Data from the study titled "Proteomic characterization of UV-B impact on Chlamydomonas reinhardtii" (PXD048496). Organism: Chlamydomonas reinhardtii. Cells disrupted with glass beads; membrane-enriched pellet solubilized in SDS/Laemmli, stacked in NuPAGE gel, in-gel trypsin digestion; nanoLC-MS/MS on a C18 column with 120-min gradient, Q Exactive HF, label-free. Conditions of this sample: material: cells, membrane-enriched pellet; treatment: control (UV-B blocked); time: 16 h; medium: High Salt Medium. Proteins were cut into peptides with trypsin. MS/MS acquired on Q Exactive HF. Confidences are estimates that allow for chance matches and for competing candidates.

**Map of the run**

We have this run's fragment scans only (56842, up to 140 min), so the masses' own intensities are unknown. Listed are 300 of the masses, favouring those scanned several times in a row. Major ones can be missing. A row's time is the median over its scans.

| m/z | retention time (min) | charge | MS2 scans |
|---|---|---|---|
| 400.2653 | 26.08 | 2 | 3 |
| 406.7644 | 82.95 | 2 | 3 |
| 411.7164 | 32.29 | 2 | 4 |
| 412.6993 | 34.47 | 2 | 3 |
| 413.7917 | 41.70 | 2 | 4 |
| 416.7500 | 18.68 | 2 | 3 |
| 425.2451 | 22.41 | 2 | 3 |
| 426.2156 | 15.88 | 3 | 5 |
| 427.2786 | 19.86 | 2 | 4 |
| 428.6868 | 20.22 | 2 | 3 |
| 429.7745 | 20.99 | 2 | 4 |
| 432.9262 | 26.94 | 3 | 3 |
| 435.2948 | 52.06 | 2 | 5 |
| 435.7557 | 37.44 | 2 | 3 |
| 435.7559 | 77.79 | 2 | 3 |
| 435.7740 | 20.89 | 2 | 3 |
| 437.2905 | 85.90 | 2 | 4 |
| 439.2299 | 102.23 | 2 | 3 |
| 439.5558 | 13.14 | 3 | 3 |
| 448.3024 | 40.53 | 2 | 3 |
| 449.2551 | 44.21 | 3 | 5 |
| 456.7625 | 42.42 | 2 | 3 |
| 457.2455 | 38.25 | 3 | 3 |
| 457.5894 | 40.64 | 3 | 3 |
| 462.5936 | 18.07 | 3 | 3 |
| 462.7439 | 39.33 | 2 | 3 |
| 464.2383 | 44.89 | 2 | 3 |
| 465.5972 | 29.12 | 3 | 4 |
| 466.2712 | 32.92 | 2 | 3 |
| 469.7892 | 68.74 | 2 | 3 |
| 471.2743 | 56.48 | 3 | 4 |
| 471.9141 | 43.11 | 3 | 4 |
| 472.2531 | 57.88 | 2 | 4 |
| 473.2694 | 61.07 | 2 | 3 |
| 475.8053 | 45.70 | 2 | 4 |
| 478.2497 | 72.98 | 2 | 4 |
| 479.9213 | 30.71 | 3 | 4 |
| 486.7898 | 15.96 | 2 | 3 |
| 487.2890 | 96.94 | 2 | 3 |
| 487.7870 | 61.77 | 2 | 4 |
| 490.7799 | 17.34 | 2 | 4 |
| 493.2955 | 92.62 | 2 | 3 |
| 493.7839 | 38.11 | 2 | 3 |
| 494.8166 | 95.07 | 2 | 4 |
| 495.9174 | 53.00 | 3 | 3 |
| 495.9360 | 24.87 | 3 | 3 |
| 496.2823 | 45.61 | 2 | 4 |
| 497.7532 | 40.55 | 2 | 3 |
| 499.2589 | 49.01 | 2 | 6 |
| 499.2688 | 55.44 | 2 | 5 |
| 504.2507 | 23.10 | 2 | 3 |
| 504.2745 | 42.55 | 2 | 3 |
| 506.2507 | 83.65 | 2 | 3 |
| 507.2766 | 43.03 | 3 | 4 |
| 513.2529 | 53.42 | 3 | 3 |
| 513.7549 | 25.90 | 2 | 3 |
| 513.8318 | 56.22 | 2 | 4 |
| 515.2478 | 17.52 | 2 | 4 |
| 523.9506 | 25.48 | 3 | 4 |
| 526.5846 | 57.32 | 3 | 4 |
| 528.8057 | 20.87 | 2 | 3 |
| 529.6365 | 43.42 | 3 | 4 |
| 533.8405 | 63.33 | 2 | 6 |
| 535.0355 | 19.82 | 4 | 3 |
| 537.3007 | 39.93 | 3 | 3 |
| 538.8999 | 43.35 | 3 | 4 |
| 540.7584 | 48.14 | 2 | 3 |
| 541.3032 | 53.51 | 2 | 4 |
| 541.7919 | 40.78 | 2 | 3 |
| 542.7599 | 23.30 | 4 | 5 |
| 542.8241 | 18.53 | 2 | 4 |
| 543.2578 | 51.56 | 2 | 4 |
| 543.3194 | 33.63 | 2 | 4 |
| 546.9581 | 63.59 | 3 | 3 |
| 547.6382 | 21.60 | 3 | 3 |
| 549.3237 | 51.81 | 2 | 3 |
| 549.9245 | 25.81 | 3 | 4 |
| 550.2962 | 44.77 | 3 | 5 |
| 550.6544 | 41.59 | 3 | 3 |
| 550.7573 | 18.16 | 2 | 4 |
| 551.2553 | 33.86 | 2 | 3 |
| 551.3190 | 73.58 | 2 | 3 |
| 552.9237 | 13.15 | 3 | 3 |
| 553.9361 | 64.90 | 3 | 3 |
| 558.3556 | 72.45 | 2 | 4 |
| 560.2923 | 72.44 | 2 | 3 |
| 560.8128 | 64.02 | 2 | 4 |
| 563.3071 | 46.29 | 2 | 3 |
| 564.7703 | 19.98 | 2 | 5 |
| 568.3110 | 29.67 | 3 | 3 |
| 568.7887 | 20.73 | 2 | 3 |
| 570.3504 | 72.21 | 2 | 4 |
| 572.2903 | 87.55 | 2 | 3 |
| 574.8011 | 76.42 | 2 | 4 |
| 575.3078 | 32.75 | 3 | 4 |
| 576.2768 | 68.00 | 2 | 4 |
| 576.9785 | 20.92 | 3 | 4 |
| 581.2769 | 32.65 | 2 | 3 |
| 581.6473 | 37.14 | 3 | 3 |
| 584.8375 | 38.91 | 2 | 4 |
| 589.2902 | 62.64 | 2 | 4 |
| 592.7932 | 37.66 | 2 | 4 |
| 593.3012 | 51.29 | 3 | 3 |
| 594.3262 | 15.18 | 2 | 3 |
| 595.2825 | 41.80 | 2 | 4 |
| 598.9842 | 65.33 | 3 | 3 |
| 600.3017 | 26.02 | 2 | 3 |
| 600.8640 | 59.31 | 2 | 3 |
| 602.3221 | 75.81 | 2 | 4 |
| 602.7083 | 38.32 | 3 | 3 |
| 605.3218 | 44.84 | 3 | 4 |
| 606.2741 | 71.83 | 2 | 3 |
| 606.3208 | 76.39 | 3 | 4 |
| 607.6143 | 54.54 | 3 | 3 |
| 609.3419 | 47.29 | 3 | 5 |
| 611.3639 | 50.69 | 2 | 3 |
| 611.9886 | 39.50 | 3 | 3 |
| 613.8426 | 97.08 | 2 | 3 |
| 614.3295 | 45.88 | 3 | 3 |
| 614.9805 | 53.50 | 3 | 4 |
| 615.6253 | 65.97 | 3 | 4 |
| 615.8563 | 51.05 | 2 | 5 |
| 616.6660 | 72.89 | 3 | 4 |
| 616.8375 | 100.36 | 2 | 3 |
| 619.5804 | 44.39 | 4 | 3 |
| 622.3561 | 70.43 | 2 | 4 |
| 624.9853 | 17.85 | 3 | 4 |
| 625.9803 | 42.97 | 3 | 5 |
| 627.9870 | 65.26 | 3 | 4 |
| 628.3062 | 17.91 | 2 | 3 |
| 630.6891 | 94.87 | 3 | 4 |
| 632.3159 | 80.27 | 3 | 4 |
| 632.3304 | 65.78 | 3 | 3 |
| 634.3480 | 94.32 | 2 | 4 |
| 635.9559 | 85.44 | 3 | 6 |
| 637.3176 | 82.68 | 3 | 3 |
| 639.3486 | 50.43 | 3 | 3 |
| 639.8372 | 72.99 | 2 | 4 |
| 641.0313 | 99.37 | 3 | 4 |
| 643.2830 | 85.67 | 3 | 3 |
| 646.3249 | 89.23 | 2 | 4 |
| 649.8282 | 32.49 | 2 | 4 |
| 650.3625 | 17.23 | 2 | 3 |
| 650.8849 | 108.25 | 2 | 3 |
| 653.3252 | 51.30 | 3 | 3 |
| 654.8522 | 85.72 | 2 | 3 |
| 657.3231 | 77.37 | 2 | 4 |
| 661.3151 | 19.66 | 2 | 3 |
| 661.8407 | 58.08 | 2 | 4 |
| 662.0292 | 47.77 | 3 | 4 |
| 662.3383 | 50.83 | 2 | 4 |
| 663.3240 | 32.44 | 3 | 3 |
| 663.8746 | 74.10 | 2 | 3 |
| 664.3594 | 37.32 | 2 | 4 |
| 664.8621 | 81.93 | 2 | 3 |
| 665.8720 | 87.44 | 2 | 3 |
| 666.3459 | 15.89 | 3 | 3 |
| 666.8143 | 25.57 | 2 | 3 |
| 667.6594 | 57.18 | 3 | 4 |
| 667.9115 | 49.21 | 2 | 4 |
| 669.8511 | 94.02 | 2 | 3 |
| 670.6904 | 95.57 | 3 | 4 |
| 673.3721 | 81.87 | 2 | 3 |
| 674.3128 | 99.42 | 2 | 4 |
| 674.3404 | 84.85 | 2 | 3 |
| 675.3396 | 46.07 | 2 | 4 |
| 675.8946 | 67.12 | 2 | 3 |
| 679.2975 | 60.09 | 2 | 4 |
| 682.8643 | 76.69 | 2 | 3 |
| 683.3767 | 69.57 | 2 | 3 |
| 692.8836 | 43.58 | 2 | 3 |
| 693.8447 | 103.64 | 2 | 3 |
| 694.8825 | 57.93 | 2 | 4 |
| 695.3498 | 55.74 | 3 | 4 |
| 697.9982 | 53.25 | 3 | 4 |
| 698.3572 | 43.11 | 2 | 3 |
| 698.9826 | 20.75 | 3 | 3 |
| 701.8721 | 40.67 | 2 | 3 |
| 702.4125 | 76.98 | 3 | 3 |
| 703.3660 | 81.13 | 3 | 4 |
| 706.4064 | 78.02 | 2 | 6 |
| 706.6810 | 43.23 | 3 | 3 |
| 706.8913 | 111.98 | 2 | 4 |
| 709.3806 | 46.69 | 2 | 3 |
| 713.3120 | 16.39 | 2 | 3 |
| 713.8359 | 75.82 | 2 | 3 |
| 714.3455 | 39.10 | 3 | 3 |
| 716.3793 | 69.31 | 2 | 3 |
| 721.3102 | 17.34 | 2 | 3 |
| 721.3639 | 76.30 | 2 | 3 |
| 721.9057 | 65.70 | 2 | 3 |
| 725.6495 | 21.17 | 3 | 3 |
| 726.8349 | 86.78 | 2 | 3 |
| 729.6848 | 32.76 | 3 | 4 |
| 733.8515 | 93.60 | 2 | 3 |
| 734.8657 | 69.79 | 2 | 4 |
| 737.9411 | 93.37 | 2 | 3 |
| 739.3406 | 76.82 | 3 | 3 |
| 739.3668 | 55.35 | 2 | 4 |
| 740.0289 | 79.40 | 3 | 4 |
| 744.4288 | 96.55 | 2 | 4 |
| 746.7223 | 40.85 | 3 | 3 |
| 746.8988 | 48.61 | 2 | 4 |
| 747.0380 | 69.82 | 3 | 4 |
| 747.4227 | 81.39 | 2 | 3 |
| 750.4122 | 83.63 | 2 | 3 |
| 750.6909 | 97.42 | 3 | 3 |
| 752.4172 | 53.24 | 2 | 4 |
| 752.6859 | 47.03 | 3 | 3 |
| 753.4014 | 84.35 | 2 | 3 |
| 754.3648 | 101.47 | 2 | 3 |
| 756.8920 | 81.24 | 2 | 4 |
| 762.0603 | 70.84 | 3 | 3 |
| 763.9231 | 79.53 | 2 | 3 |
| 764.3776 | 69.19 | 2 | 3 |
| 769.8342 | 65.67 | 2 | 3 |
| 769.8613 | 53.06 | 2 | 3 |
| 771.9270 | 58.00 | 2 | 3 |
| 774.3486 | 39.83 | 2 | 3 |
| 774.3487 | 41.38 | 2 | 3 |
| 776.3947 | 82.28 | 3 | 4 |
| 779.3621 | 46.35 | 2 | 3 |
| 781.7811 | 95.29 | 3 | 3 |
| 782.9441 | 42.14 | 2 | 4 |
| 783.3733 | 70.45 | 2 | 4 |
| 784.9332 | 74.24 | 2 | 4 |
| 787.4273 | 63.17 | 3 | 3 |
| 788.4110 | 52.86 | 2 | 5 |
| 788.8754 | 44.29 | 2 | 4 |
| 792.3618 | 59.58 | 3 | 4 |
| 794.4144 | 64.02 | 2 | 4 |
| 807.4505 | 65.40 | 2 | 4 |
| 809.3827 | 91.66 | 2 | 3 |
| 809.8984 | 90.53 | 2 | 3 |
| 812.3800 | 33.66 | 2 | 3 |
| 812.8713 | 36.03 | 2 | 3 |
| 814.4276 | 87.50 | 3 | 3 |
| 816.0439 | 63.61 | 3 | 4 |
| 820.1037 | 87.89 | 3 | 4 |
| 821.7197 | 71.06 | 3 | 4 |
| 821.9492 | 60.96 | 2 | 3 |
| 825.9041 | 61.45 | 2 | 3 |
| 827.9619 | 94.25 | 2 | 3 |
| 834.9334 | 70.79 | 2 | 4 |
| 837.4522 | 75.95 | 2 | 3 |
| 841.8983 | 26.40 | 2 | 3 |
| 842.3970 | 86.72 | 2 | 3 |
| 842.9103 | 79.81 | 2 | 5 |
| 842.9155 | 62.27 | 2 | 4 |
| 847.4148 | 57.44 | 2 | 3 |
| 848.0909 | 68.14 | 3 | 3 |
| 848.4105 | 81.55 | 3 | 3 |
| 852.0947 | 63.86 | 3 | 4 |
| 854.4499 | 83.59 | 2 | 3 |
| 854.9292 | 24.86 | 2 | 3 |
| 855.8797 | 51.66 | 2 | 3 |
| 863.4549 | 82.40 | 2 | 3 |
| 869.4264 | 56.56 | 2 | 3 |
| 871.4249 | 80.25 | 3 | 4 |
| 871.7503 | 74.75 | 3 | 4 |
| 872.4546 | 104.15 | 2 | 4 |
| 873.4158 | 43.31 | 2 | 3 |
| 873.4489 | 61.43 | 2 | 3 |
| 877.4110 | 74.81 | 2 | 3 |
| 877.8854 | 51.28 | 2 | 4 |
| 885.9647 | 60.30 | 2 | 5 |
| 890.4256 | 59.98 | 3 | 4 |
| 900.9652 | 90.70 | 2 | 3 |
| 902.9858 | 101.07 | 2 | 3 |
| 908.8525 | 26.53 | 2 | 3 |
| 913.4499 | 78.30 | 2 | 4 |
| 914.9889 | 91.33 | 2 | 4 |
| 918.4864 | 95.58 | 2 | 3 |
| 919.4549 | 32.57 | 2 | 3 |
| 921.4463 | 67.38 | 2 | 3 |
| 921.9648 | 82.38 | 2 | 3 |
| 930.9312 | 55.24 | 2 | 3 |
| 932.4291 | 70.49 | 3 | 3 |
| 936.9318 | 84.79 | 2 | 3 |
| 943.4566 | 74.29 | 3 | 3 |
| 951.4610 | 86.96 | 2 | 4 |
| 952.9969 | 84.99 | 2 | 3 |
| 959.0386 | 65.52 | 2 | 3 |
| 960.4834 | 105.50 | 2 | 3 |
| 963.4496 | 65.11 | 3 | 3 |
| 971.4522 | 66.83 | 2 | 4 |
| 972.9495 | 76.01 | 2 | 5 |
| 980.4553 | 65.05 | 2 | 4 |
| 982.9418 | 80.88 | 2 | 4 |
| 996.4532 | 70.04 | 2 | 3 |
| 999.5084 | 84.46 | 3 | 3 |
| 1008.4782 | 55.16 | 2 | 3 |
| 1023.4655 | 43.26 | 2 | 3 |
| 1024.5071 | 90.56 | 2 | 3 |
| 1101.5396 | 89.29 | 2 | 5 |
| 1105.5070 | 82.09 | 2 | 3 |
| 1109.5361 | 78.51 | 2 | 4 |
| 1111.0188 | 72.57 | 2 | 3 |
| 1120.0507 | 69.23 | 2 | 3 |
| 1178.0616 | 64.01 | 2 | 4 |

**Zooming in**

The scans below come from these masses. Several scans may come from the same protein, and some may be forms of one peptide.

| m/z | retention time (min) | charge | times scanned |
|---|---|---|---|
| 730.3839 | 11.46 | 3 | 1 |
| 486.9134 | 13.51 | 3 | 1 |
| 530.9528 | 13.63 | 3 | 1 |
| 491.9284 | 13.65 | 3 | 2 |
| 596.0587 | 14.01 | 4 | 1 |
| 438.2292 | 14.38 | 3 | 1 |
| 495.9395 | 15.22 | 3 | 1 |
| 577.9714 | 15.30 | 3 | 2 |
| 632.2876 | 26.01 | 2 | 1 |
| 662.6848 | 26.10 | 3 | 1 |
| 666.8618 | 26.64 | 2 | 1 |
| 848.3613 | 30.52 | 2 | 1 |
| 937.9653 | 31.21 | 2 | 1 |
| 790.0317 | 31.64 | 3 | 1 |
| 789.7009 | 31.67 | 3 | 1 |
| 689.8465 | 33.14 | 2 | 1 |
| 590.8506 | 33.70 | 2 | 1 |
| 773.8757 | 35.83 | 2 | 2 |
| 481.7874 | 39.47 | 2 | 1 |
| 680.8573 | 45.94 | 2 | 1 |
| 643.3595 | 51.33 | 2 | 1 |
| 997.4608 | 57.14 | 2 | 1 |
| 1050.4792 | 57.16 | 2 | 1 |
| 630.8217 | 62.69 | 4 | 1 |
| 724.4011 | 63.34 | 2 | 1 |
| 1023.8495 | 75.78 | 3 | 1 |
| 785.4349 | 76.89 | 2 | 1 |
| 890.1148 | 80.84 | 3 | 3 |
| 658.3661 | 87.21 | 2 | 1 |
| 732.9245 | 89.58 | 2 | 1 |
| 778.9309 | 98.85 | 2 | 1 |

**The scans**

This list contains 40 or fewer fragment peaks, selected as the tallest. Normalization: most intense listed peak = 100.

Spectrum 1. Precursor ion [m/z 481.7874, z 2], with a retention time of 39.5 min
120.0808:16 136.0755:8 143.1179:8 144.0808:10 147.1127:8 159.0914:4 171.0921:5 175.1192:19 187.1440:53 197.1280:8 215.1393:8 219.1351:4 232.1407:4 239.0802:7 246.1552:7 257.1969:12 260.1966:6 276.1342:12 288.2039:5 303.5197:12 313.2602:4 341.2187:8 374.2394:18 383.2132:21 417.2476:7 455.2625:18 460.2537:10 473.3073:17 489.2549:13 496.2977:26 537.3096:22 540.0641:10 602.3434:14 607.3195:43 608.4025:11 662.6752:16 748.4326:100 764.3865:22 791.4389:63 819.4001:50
Proposed sequence: TIFQVNLK (99%)
Peak assignments: 120.0808 [imm F]; 147.1127 [y1+]; 187.1440 [a2+]; 197.1280 [b2-H2O+]; 215.1393 [b2+]; 260.1966 [y2+]; 374.2394 [y3+]; 455.2625 [int. QVNL]; 473.3073 [y4+]; 748.4326 [y6+]

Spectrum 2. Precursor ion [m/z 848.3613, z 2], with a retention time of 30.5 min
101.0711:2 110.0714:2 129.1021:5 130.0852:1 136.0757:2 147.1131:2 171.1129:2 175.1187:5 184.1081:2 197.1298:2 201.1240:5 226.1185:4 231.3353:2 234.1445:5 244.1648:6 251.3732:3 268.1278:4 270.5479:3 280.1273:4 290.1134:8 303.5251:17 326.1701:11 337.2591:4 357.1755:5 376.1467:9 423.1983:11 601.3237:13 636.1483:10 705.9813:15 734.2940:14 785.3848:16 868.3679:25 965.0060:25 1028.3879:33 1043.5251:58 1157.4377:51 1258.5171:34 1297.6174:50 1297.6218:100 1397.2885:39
Proposed sequence: DLPNVEC(cam)C(cam)LNC(cam)SSK (99%)
Peak assignments: 129.1021 [y1-H2O+]; 130.0852 [y1-NH3+]; 147.1131 [y1+]; 201.1240 [a2+]; 234.1445 [y2+]; 326.1701 [b3+]; 734.2940 [y12++]; 868.3679 [y7+]; 1028.3879 [y8+]; 1157.4377 [y9+]

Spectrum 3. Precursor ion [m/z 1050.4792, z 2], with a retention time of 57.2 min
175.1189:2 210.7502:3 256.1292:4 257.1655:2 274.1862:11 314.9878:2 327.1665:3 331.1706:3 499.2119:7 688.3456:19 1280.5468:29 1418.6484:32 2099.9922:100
Proposed sequence: (fo)-GLGAGDLAHEGGFSDMPADVR (35%)
Peak assignments: 175.1189 [y1+]; 256.1292 [b3+]; 274.1862 [y2+]; 327.1665 [b4+]; 499.2119 [b6+]; 688.3456 [y6+]; 1280.5468 [y12+]

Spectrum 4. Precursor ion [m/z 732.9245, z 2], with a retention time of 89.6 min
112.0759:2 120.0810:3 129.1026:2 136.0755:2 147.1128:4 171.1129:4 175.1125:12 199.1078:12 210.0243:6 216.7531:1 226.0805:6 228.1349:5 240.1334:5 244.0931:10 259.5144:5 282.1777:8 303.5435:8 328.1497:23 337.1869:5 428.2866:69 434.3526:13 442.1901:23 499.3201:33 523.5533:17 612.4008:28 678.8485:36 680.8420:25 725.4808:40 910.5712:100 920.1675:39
Proposed sequence: (fo)-AVENINAIIAPALK (85%)
Peak assignments: 129.1026 [y1-H2O+]; 147.1128 [y1+]; 171.1129 [a2+]; 199.1078 [b2+]; 226.0805 [int. EN-H2O]; 228.1349 [int. NI]; 240.1334 [int. APA]; 244.0931 [int. EN]; 328.1497 [b3+]; 428.2866 [y4+]; 442.1901 [b4+]; 499.3201 [y5+]; 612.4008 [y6+]; 725.4808 [y7+]; 910.5712 [y9+]

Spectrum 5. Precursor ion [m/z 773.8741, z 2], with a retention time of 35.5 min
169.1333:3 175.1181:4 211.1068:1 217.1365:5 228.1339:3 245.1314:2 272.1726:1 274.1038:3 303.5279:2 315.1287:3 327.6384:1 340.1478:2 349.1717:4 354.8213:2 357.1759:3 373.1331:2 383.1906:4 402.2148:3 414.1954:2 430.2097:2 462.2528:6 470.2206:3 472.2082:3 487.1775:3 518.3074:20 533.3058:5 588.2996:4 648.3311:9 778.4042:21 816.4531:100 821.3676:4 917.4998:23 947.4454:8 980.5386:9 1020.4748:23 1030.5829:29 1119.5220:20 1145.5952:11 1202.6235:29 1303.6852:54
Proposed sequence: LNEAVNEEWLSDK (99%)
Peak assignments: 211.1068 [b2-NH3+]; 228.1339 [b2+]; 340.1478 [b3-NH3+]; 349.1717 [y3+]; 357.1759 [b3+]; 462.2528 [y4+]; 648.3311 [y5+]; 1020.4748 [y8+]; 1119.5220 [y9+]

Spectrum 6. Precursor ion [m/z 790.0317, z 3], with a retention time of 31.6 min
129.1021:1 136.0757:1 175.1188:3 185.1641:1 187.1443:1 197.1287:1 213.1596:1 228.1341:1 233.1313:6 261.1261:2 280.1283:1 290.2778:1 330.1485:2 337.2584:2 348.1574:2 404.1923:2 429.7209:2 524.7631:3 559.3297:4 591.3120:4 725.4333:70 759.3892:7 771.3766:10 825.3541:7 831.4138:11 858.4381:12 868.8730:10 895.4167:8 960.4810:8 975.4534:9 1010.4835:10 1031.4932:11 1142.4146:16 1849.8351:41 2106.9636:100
Proposed sequence: M(ox)ISAVLSC(cam)ATNETDSPDLRDR picked at isotope +1 (90%)
Peak assignments: 175.1188 [y1+]; 185.1641 [int. VL-CO]; 197.1287 [b2-CH4SO+]; 213.1596 [int. VL]; 233.1313 [a2+]; 261.1261 [b2+]; 330.1485 [b3-H2O+]; 348.1574 [b3+]; 429.7209 [y7++]; 559.3297 [y4+]; 825.3541 [y14++]; 858.4381 [y7+]; 868.8730 [y15++]; 1010.4835 [y18++]; 1849.8351 [y16+]; 2106.9636 [y19+]

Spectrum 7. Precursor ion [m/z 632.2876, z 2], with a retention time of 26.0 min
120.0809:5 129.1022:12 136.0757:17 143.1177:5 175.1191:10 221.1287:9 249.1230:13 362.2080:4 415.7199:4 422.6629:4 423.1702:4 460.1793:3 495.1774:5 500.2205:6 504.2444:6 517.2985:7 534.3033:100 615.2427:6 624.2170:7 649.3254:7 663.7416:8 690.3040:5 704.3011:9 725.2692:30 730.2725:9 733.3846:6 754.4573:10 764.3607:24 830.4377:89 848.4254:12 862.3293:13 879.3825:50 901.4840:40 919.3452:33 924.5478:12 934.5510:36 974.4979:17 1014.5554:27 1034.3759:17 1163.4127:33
Proposed sequence: C(pyrocam)LKDDDPYVR (75%)
Peak assignments: 136.0757 [imm Y]; 175.1191 [y1+]; 500.2205 [b4+]; 504.2444 [y8++]; 534.3033 [y4+]; 615.2427 [b5+]; 649.3254 [y5+]; 730.2725 [b6+]; 764.3607 [y6+]; 879.3825 [y7+]

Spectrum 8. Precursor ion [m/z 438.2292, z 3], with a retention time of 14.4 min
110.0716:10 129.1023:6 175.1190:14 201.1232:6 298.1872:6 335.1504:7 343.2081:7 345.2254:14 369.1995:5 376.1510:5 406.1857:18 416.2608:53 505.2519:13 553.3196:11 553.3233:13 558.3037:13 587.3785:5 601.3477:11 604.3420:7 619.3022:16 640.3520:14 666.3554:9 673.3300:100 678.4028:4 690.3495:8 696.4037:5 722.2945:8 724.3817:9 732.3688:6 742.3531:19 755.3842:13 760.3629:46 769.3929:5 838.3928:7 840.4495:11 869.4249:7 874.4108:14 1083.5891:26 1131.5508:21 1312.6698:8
Proposed sequence: (fo)-RLPYDSHAAVR (85%)
Peak assignments: 110.0716 [imm H]; 175.1190 [y1+]; 298.1872 [b2+]; 345.2254 [y3+]; 376.1510 [int. PYD]; 416.2608 [y4+]; 553.3196 [y5+]; 558.3037 [b4+]; 640.3520 [y6+]; 673.3300 [b5+]; 732.3688 [a6+]; 742.3531 [b6-H2O+]; 755.3842 [y7+]; 760.3629 [b6+]; 1312.6698 [precursor+]

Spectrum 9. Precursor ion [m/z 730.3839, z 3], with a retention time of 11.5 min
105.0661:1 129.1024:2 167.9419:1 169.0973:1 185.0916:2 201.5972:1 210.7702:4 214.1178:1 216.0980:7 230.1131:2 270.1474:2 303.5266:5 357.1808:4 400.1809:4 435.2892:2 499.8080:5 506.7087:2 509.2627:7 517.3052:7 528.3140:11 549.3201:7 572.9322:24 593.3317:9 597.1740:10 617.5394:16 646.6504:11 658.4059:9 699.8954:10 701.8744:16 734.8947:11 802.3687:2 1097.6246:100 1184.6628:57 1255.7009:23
Proposed sequence: SQTTTTTAAAASPATATKPAAAAK (60%)
Peak assignments: 129.1024 [y1-H2O+]; 169.0973 [int. PA]; 185.0916 [int. SP]; 214.1178 [int. AAA]; 216.0980 [b2+]; 230.1131 [int. QT]; 270.1474 [int. PAT]; 400.1809 [b4-H2O+]; 528.3140 [y6+]; 549.3201 [y12++]; 1097.6246 [y12+]; 1184.6628 [y13+]; 1255.7009 [y14+]

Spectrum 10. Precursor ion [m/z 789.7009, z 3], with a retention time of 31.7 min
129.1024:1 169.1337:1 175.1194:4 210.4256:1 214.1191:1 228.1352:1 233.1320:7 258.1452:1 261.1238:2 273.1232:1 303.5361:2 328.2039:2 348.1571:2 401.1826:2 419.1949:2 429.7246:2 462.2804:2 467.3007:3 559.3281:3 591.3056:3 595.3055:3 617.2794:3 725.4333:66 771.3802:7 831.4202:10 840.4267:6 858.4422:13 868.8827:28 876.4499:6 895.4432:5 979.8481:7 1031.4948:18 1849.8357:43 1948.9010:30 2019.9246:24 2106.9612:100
Proposed sequence: M(ox)ISAVLSC(cam)ATNETDSPDLRDR (90%)
Peak assignments: 175.1194 [y1+]; 233.1320 [a2+]; 258.1452 [int. SAV]; 261.1238 [b2+]; 273.1232 [y2-NH3+]; 348.1571 [b3+]; 401.1826 [b4-H2O+]; 419.1949 [b4+]; 429.7246 [y7++]; 559.3281 [y4+]; 840.4267 [y7-H2O+]; 858.4422 [y7+]; 868.8827 [y15++]; 1849.8357 [y16+]; 1948.9010 [y17+]; 2019.9246 [y18+]; 2106.9612 [y19+]

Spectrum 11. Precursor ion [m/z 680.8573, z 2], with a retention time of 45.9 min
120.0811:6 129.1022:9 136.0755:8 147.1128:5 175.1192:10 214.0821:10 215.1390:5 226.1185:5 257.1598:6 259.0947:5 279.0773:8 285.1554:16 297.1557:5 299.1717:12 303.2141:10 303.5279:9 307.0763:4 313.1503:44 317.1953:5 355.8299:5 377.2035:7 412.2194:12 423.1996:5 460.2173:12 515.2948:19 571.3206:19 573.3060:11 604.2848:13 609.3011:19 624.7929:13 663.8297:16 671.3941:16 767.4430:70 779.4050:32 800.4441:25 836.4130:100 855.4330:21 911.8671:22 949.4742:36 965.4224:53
Proposed sequence: (fo)-ANVVLPGAAYTEK (85%)
Peak assignments: 129.1022 [y1-H2O+]; 136.0755 [imm Y]; 147.1128 [y1+]; 214.0821 [b2+]; 226.1185 [int. PGA]; 285.1554 [a3+]; 297.1557 [int. PGAA]; 313.1503 [b3+]; 377.2035 [y3+]; 412.2194 [b4+]; 460.2173 [int. PGAAY]; 836.4130 [y8+]

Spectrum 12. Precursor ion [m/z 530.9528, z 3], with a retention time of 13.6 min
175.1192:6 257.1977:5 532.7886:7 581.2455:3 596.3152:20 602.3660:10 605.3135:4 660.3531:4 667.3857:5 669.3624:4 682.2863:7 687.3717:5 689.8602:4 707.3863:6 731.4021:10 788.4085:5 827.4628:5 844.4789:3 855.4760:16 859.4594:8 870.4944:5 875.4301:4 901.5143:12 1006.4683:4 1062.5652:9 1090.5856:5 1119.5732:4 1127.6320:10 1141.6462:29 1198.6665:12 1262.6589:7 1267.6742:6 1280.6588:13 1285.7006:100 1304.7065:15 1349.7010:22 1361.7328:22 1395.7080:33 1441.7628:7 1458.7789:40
Proposed sequence: LQSATAM(ox)PLRPAYR (90%)
Peak assignments: 175.1192 [y1+]; 596.3152 [y10++]; 855.4760 [y7-NH3+]; 1090.5856 [y9+]; 1127.6320 [y10-CH4SO+]; 1198.6665 [y11-CH4SO+]; 1262.6589 [y11+]; 1285.7006 [y12-CH4SO+]; 1349.7010 [y12+]

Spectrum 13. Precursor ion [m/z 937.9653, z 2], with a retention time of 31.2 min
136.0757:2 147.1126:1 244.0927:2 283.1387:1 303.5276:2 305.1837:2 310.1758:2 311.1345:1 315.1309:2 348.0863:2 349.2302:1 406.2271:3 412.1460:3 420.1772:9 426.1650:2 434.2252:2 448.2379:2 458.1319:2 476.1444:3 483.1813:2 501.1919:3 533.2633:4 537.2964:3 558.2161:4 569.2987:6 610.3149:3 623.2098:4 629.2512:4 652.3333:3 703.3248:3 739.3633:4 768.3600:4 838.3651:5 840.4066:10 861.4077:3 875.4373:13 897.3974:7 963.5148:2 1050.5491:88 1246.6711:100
Proposed sequence: GADGEQAPVPITEQTFSK (90%)
Peak assignments: 147.1126 [y1+]; 244.0927 [b3+]; 315.1309 [int. GEQ]; 412.1460 [b5-H2O+]; 558.2161 [b6+]; 610.3149 [y5+]; 629.2512 [b7+]; 739.3633 [y6+]; 840.4066 [y7+]; 1050.5491 [y9+]; 1246.6711 [y11+]

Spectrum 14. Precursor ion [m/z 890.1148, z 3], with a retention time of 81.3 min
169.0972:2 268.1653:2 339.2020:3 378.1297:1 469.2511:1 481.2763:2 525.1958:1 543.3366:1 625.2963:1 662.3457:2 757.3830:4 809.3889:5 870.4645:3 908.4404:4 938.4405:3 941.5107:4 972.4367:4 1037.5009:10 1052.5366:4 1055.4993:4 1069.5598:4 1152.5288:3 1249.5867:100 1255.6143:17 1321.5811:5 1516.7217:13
Proposed sequence: AAPLQPSAPLTSTISNFYM(ox)TDAISR (60%)
Peak assignments: 481.2763 [b5+]; 662.3457 [y6+]; 809.3889 [y7+]; 972.4367 [y8+]; 1037.5009 [y19-NH3++]; 1516.7217 [y13-H2O+]

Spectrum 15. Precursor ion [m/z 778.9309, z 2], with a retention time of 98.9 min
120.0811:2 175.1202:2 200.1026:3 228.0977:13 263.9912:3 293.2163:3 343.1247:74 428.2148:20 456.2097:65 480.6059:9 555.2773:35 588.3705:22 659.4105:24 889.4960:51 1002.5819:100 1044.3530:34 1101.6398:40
Proposed sequence: (fo)-GAADIVLTEAGLSAIK (40%)
Peak assignments: 200.1026 [a3+]; 228.0977 [b3+]; 343.1247 [b4+]; 428.2148 [a5+]; 456.2097 [b5+]; 555.2773 [b6+]; 588.3705 [y6+]; 659.4105 [y7+]; 889.4960 [y9+]; 1002.5819 [y10+]

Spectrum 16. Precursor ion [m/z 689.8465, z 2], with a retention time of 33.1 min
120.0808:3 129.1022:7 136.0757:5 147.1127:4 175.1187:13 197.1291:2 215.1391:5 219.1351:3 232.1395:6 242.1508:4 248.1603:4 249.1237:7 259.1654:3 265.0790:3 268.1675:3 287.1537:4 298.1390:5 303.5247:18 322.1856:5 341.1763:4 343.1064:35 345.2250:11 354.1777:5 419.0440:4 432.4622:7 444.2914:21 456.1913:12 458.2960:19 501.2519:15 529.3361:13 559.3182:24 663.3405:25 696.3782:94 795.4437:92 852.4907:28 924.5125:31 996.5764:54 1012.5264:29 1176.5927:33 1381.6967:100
Proposed sequence: (pyro)-QAC(cam)LQVHDVIGR (99%)
Peak assignments: 175.1187 [y1+]; 232.1395 [y2+]; 242.1508 [int. LQ]; 343.1064 [b3+]; 345.2250 [y3+]; 444.2914 [y4+]; 456.1913 [b4+]; 501.2519 [int. C(cam)LQV]; 559.3182 [y5+]; 696.3782 [y6+]; 795.4437 [y7+]

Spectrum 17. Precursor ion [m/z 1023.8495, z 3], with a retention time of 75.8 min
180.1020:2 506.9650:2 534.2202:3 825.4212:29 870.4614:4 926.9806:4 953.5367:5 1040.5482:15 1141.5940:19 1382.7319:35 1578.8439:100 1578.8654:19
Proposed sequence: LM(ox)GSELSGNVVDLC(cam)PVGALTSKPYAFTAR (90%)
Peak assignments: 534.2202 [b5+]; 825.4212 [y7+]; 1040.5482 [y9+]; 1141.5940 [y10+]; 1382.7319 [y13+]; 1578.8654 [y15+]

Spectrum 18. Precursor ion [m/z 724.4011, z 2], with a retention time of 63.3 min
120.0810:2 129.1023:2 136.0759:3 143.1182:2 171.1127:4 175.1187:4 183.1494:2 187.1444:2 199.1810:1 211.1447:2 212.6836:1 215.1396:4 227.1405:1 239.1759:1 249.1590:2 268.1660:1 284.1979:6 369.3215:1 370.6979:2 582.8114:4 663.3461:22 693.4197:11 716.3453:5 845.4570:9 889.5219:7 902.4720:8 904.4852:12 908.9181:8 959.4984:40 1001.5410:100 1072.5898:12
Proposed sequence: AVLYPLQPLYDR (99%)
Peak assignments: 136.0759 [imm Y]; 143.1182 [a2+]; 171.1127 [b2+]; 175.1187 [y1+]; 183.1494 [int. PL-CO]; 211.1447 [int. PL]; 284.1979 [b3+]; 582.8114 [y9++]; 663.3461 [y5+]; 904.4852 [y7+]; 1001.5410 [y8+]

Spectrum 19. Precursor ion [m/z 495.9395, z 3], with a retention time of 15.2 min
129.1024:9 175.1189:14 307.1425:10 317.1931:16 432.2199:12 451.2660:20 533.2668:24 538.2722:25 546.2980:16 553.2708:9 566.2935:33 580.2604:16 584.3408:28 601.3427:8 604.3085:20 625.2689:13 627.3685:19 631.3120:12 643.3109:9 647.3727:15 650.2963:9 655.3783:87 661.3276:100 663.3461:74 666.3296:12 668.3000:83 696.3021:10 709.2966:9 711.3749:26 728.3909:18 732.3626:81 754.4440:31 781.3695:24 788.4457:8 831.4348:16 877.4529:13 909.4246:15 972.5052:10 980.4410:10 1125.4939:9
Proposed sequence: KADVGIAVAGATDAAR (99%)
Peak assignments: 175.1189 [y1+]; 317.1931 [y3+]; 432.2199 [y4+]; 533.2668 [y5+]; 584.3408 [b6+]; 604.3085 [y6+]; 643.3109 [y7-H2O+]; 655.3783 [b7+]; 661.3276 [y7+]; 732.3626 [y8+]; 754.4440 [b8+]; 831.4348 [y9+]
Likely also present: KM(ox)YADAEPDYLR [z=3] - 451.2660 [y3+]; 566.2935 [y4+]; 625.2689 [b5+]; 663.3461 [y5+]; 696.3021 [b6+]

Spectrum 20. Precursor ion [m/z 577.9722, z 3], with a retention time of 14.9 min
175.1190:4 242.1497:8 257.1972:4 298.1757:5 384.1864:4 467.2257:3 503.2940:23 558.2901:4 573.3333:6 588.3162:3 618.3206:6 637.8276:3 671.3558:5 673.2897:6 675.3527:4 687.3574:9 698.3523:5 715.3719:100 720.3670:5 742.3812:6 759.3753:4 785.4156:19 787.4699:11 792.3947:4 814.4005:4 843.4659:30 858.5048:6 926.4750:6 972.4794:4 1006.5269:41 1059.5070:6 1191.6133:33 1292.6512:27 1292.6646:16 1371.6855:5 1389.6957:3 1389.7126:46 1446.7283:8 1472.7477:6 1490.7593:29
Proposed sequence: LQTPTGQYKPDSGALR (99%)
Peak assignments: 175.1190 [y1+]; 242.1497 [b2+]; 384.1864 [int. PTGQ]; 503.2940 [y5+]; 618.3206 [y6+]; 637.8276 [y12-H2O++]; 698.3523 [y7-NH3+]; 715.3719 [y7+]; 843.4659 [y8+]; 1006.5269 [y9+]; 1191.6133 [y11+]; 1292.6646 [y12+]; 1389.7126 [y13+]; 1472.7477 [y14-H2O+]; 1490.7593 [y14+]

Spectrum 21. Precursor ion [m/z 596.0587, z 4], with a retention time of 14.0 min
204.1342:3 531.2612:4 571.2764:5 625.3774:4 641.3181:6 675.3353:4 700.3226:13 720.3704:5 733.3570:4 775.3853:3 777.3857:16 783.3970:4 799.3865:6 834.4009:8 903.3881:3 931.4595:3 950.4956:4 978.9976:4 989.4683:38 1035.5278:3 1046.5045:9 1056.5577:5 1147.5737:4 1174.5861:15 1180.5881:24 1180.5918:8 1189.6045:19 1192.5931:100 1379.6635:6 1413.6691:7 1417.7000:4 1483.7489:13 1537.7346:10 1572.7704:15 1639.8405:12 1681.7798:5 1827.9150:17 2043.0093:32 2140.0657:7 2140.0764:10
Proposed sequence: AAVPSGASTGVHEAVELRDGDKSK (90%)
Peak assignments: 641.3181 [b8+]; 783.3970 [y14-NH3++]; 799.3865 [b10+]; 1035.5278 [b12+]; 1483.7489 [y13+]; 1639.8405 [y15+]; 1827.9150 [y17+]; 2043.0093 [y20+]; 2140.0657 [y21+]

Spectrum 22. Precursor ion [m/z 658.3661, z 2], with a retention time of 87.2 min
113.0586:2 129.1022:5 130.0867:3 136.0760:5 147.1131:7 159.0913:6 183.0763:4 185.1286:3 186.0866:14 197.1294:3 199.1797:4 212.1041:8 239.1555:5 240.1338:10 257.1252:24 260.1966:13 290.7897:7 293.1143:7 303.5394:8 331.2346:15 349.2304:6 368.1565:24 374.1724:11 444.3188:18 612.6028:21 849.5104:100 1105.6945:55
Proposed sequence: (pyro)-QAGQVEYLLALK (99%)
Peak assignments: 129.1022 [y1-H2O+]; 130.0867 [y1-NH3+]; 136.0760 [imm Y]; 147.1131 [y1+]; 183.0763 [b2+]; 185.1286 [int. LA]; 186.0866 [int. GQ]; 212.1041 [a3+]; 257.1252 [int. AGQ]; 260.1966 [y2+]; 293.1143 [int. EY]; 331.2346 [y3+]; 368.1565 [b4+]; 444.3188 [y4+]; 849.5104 [y7+]

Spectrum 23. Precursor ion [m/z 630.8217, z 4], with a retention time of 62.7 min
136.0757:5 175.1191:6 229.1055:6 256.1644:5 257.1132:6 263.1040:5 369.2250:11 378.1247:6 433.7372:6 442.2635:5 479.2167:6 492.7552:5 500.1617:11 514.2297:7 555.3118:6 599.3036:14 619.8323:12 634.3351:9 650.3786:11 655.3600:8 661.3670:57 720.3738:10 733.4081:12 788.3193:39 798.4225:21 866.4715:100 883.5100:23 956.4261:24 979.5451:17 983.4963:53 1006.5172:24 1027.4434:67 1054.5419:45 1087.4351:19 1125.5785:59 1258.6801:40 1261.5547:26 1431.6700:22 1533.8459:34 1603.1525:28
Proposed sequence: YEHVGSDPAALAALAAGQHPFLER (90%)
Peak assignments: 136.0757 [imm Y]; 175.1191 [y1+]; 256.1644 [int. AAL]; 514.2297 [b10++]; 619.8323 [y11++]; 655.3600 [y12++]; 661.3670 [y5+]; 788.3193 [b7+]; 798.4225 [y6+]; 956.4261 [b9+]; 983.4963 [y8+]; 1027.4434 [b10+]; 1054.5419 [y9+]; 1125.5785 [y10+]

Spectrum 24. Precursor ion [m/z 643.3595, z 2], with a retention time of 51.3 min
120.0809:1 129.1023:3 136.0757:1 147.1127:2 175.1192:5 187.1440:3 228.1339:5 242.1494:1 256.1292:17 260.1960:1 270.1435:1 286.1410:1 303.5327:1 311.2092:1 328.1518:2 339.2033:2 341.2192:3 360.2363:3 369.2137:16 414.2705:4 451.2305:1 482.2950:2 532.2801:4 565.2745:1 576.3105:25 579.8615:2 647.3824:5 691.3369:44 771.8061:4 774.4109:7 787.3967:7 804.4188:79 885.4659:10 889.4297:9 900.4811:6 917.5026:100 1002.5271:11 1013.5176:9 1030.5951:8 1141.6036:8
Proposed sequence: (fo)-NLLLLDSEGKR (90%)
Peak assignments: 175.1192 [y1+]; 228.1339 [a2+]; 256.1292 [b2+]; 341.2192 [a3+]; 360.2363 [y3+]; 369.2137 [b3+]; 482.2950 [b4+]; 576.3105 [y5+]; 691.3369 [y6+]; 787.3967 [y7-NH3+]; 804.4188 [y7+]; 900.4811 [y8-NH3+]; 917.5026 [y8+]; 1030.5951 [y9+]

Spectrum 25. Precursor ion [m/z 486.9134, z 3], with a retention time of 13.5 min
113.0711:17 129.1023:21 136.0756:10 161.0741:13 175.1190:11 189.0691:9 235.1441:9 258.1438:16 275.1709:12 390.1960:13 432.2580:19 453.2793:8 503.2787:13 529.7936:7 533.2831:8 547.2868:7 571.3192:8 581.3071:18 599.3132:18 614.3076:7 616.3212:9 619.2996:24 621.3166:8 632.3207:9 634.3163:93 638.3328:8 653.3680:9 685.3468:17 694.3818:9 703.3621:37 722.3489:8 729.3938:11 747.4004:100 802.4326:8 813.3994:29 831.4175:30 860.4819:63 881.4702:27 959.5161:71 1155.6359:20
Proposed sequence: GMDPVKQAEIDQK (99%)
Peak assignments: 129.1023 [y1-H2O+]; 161.0741 [a2+]; 189.0691 [b2+]; 258.1438 [y2-NH3+]; 275.1709 [y2+]; 390.1960 [y3+]; 453.2793 [int. PVKQ]; 503.2787 [y4+]; 529.7936 [y9++]; 614.3076 [y5-H2O+]; 632.3207 [y5+]; 685.3468 [y6-H2O+]; 703.3621 [y6+]; 813.3994 [y7-H2O+]; 831.4175 [y7+]; 959.5161 [y8+]; 1155.6359 [y10+]

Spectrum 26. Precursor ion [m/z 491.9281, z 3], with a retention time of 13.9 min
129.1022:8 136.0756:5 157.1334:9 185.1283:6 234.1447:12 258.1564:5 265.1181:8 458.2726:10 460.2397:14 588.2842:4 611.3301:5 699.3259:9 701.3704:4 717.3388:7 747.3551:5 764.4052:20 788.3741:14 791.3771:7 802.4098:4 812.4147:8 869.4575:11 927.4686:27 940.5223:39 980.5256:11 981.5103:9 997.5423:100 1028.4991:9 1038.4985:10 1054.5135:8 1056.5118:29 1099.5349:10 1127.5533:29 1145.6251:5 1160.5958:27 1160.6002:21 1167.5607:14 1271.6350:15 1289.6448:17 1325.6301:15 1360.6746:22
Proposed sequence: LAEYGPNRLPESK (99%)
Peak assignments: 129.1022 [y1-H2O+]; 136.0756 [imm Y]; 157.1334 [a2+]; 185.1283 [b2+]; 234.1447 [y2+]; 460.2397 [y4+]; 940.5223 [y8+]; 997.5423 [y9+]; 1160.6002 [y10+]; 1271.6350 [y11-H2O+]; 1289.6448 [y11+]; 1360.6746 [y12+]

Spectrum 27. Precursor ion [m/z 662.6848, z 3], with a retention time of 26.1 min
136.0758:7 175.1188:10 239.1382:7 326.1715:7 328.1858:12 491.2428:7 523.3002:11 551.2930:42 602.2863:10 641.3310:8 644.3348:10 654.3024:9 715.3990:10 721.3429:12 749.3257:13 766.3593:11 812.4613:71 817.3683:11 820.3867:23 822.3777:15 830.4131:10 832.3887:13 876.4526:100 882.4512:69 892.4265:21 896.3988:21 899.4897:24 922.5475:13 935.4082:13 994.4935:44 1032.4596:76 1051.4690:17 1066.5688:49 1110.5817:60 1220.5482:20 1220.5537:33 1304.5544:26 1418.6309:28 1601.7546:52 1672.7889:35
Proposed sequence: REPPAPLDPNSPEQVALR (90%)
Peak assignments: 175.1188 [y1+]; 326.1715 [int. PLD]; 551.2930 [b5+]; 715.3990 [y6+]; 812.4613 [y7+]; 876.4526 [b8+]; 882.4512 [y8-NH3+]; 899.4897 [y8+]; 1110.5817 [y10+]

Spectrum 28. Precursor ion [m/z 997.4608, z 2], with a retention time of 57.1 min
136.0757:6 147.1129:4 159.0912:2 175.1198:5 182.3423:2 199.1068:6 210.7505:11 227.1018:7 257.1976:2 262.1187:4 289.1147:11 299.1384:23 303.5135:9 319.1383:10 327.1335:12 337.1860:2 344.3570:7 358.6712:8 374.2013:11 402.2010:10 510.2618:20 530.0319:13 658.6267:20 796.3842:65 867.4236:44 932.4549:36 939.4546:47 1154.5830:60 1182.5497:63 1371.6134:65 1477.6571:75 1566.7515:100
Proposed sequence: YYTPEWSTVASQASFEK (90%)
Peak assignments: 136.0757 [imm Y]; 147.1129 [y1+]; 159.0912 [imm W]; 199.1068 [int. TP]; 227.1018 [int. PE]; 299.1384 [a2+]; 327.1335 [b2+]; 510.2618 [y4+]; 796.3842 [y7+]; 867.4236 [y8+]; 1154.5830 [y11+]; 1566.7515 [y14+]

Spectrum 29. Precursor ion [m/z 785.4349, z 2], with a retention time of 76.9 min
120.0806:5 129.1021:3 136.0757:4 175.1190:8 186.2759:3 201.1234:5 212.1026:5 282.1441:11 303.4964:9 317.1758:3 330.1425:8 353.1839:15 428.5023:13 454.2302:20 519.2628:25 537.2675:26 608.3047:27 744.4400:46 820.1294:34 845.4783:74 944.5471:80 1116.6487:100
Proposed sequence: (pyro)-QVAATTAVTSAAAVLGR (90%)
Peak assignments: 175.1190 [y1+]; 201.1234 [int. VT]; 282.1441 [b3+]; 353.1839 [b4+]; 454.2302 [b5+]; 537.2675 [b6-H2O+]; 608.3047 [b7-H2O+]; 744.4400 [y8+]; 845.4783 [y9+]; 944.5471 [y10+]; 1116.6487 [y12+]

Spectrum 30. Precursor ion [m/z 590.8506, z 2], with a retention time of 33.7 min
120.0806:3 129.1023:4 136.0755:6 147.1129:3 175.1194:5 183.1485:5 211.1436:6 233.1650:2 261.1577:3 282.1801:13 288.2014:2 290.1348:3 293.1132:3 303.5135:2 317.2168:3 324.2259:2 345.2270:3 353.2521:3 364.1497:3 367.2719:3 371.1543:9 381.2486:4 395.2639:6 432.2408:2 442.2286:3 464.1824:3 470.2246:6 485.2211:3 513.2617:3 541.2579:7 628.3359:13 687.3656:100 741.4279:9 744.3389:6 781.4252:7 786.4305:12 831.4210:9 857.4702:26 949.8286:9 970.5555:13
Proposed sequence: LPLAVPSADVAK (99%)
Peak assignments: 129.1023 [y1-H2O+]; 147.1129 [y1+]; 183.1485 [a2+]; 211.1436 [b2+]; 282.1801 [int. PLA]; 317.2168 [y3+]; 324.2259 [b3+]; 367.2719 [a4+]; 371.1543 [int. PSAD]; 381.2486 [int. PLAV]; 395.2639 [b4+]; 432.2408 [y4+]; 470.2246 [int. PSADV]; 541.2579 [int. PSADVA]; 687.3656 [y7+]; 786.4305 [y8+]; 857.4702 [y9+]; 970.5555 [y10+]

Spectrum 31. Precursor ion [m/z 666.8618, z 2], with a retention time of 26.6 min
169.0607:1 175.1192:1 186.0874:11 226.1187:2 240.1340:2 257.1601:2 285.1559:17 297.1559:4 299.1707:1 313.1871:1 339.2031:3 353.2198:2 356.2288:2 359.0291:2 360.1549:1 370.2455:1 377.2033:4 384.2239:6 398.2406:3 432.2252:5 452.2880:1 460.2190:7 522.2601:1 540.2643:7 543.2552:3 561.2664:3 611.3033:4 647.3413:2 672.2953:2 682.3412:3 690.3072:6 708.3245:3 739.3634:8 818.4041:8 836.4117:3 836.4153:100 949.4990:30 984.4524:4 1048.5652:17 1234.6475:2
Relative to scan 11, the neutral mass is about 27.99 Da lighter. Shared peaks include scan 11's y3+ and y8+. Shifted by that mass: scan 11's b2+ to 186.0874, b3+ to 285.1559, b4+ to 384.2239.
Proposed sequence: ANVVLPGAAYTEK (99%)
Peak assignments: 169.0607 [b2-NH3+]; 186.0874 [b2+]; 226.1187 [int. PGA]; 257.1601 [a3+]; 285.1559 [b3+]; 297.1559 [int. PGAA]; 313.1871 [int. NVV]; 339.2031 [int. LPGA]; 356.2288 [a4+]; 377.2033 [y3+]; 384.2239 [b4+]; 460.2190 [int. PGAAY]; 522.2601 [y4-H2O+]; 540.2643 [y4+]; 561.2664 [int. PGAAYT]; 611.3033 [y5+]; 682.3412 [y6+]; 739.3634 [y7+]; 818.4041 [y8-H2O+]; 836.4153 [y8+]; 949.4990 [y9+]; 1048.5652 [y10+]

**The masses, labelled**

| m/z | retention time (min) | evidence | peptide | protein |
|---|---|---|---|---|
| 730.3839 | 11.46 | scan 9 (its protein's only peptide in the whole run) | SQTTTTTAAAASPATATKPAAAAK (uncertain) | Uncharacterized protein (A0A2K3CN41), if the peptide is right (rests on one peptide) |
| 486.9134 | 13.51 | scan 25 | GMDPVKQAEIDQK | phosphopyruvate hydratase (A8JH98) |
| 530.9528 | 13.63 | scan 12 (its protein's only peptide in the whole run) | LQSATAM(ox)PLRPAYR | indole-3-glycerol-phosphate synthase (A0A2K3D004) (rests on one peptide) |
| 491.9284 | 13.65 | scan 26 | LAEYGPNRLPESK | PMA2 |
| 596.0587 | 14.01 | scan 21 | AAVPSGASTGVHEAVELRDGDKSK | phosphopyruvate hydratase (A8JH98) |
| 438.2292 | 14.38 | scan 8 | (fo)-RLPYDSHAAVR | Uncharacterized protein (A8IVJ7) |
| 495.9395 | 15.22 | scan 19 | KADVGIAVAGATDAAR | PMA2 |
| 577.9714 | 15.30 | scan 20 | LQTPTGQYKPDSGALR | PsbP C-terminal domain-containing protein (A0A2K3DGM6) |
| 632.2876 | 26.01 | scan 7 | C(pyrocam)LKDDDPYVR (uncertain) | Beta-adaptin appendage C-terminal subdomain domain-containing protein (A0A2K3D8H2), if the peptide is right |
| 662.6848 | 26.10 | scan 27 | REPPAPLDPNSPEQVALR | Uncharacterized protein (A0A2K3D7X5) |
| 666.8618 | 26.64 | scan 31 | ANVVLPGAAYTEK | Uncharacterized protein (A8IVJ7) |
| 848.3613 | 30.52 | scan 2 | DLPNVEC(cam)C(cam)LNC(cam)SSK | EF-hand domain-containing protein (A0A2K3DHN4) |
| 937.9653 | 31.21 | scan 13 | GADGEQAPVPITEQTFSK | Coatomer subunit zeta (A8JET7) |
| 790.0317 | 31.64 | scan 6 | M(ox)ISAVLSC(cam)ATNETDSPDLRDR picked at isotope +1 | Beta-adaptin appendage C-terminal subdomain domain-containing protein (A0A2K3D8H2) |
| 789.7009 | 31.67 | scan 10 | M(ox)ISAVLSC(cam)ATNETDSPDLRDR | Beta-adaptin appendage C-terminal subdomain domain-containing protein (A0A2K3D8H2) |
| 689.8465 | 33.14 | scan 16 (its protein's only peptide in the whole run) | (pyro)-QAC(cam)LQVHDVIGR | Uncharacterized protein (A8J9F7) (rests on one peptide) |
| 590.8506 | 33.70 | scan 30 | LPLAVPSADVAK | Beta-adaptin appendage C-terminal subdomain domain-containing protein (A0A2K3D8H2) |
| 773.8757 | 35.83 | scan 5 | LNEAVNEEWLSDK | Uncharacterized protein (A8IVJ7) |
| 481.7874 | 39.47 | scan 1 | TIFQVNLK | Protein ROOT HAIR DEFECTIVE 3 homolog (A0A2K3DAF4) |
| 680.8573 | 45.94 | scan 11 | (fo)-ANVVLPGAAYTEK | Uncharacterized protein (A8IVJ7) |
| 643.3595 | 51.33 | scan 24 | (fo)-NLLLLDSEGKR | Coatomer subunit zeta (A8JET7) |
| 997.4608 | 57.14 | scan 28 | YYTPEWSTVASQASFEK | Coatomer subunit zeta (A8JET7) |
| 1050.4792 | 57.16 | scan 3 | (fo)-GLGAGDLAHEGGFSDMPADVR (only a guess) | Uncharacterized protein (A8IVJ7), if the peptide is right |
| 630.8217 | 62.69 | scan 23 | YEHVGSDPAALAALAAGQHPFLER | Uncharacterized protein (A8IVJ7) |
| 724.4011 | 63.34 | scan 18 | AVLYPLQPLYDR | EF-hand domain-containing protein (A0A2K3DHN4) |
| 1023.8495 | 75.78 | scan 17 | LM(ox)GSELSGNVVDLC(cam)PVGALTSKPYAFTAR | Uncharacterized protein (A8IVJ7) |
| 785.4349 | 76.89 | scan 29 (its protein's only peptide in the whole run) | (pyro)-QVAATTAVTSAAAVLGR | Sfi1 spindle body domain-containing protein (A0A2K3DTQ9) (rests on one peptide) |
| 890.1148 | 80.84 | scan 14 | AAPLQPSAPLTSTISNFYM(ox)TDAISR (uncertain) | Uncharacterized protein (A8IVJ7), if the peptide is right |
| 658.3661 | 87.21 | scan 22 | (pyro)-QAGQVEYLLALK | Beta-adaptin appendage C-terminal subdomain domain-containing protein (A0A2K3D8H2) |
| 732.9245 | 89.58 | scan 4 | (fo)-AVENINAIIAPALK | phosphopyruvate hydratase (A8JH98) |
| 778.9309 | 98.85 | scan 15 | (fo)-GAADIVLTEAGLSAIK (only a guess) | PMA2, if the peptide is right |

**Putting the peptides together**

- Scans 2 and 18: 2 peptides of EF-hand domain-containing protein (CHLRE_08g375200v5, A0A2K3DHN4). These scans cover residues 140-153 and 168-179 of its 828 residues.
- Scans 4, 21 and 25: 3 peptides of phosphopyruvate hydratase (CHLRE_12g513200v5, A8JH98). These scans cover residues 77-100 and 109-135 of its 477 residues.
- Scans 5, 8, 11, 17, 23 and 31: 5 peptides of Uncharacterized protein (CHLRE_12g535950v5, A8IVJ7). These scans cover residues 232-260, 296-308, 457-480, 594-606 and 647-657 of its 733 residues. Scans 3 and 14 may belong here too.
- Scans 6, 10, 22 and 30: 3 peptides of Beta-adaptin appendage C-terminal subdomain domain-containing protein (CHLRE_11g478156v5, A0A2K3D8H2). These scans cover residues 401-421, 644-655 and 770-781 of its 859 residues. Scan 7 may belong here too.
- Scans 13, 24 and 28: 3 peptides of Coatomer subunit zeta (CHLRE_08g371450v5, A8JET7). These scans cover residues 13-23, 28-44 and 152-169 of its 184 residues.
- Scans 19 and 26: 2 peptides of Plasma membrane ATPase (PMA2, Q93Z22). These scans cover residues 49-61 and 617-632 of its 1081 residues. Scan 15 may belong here too.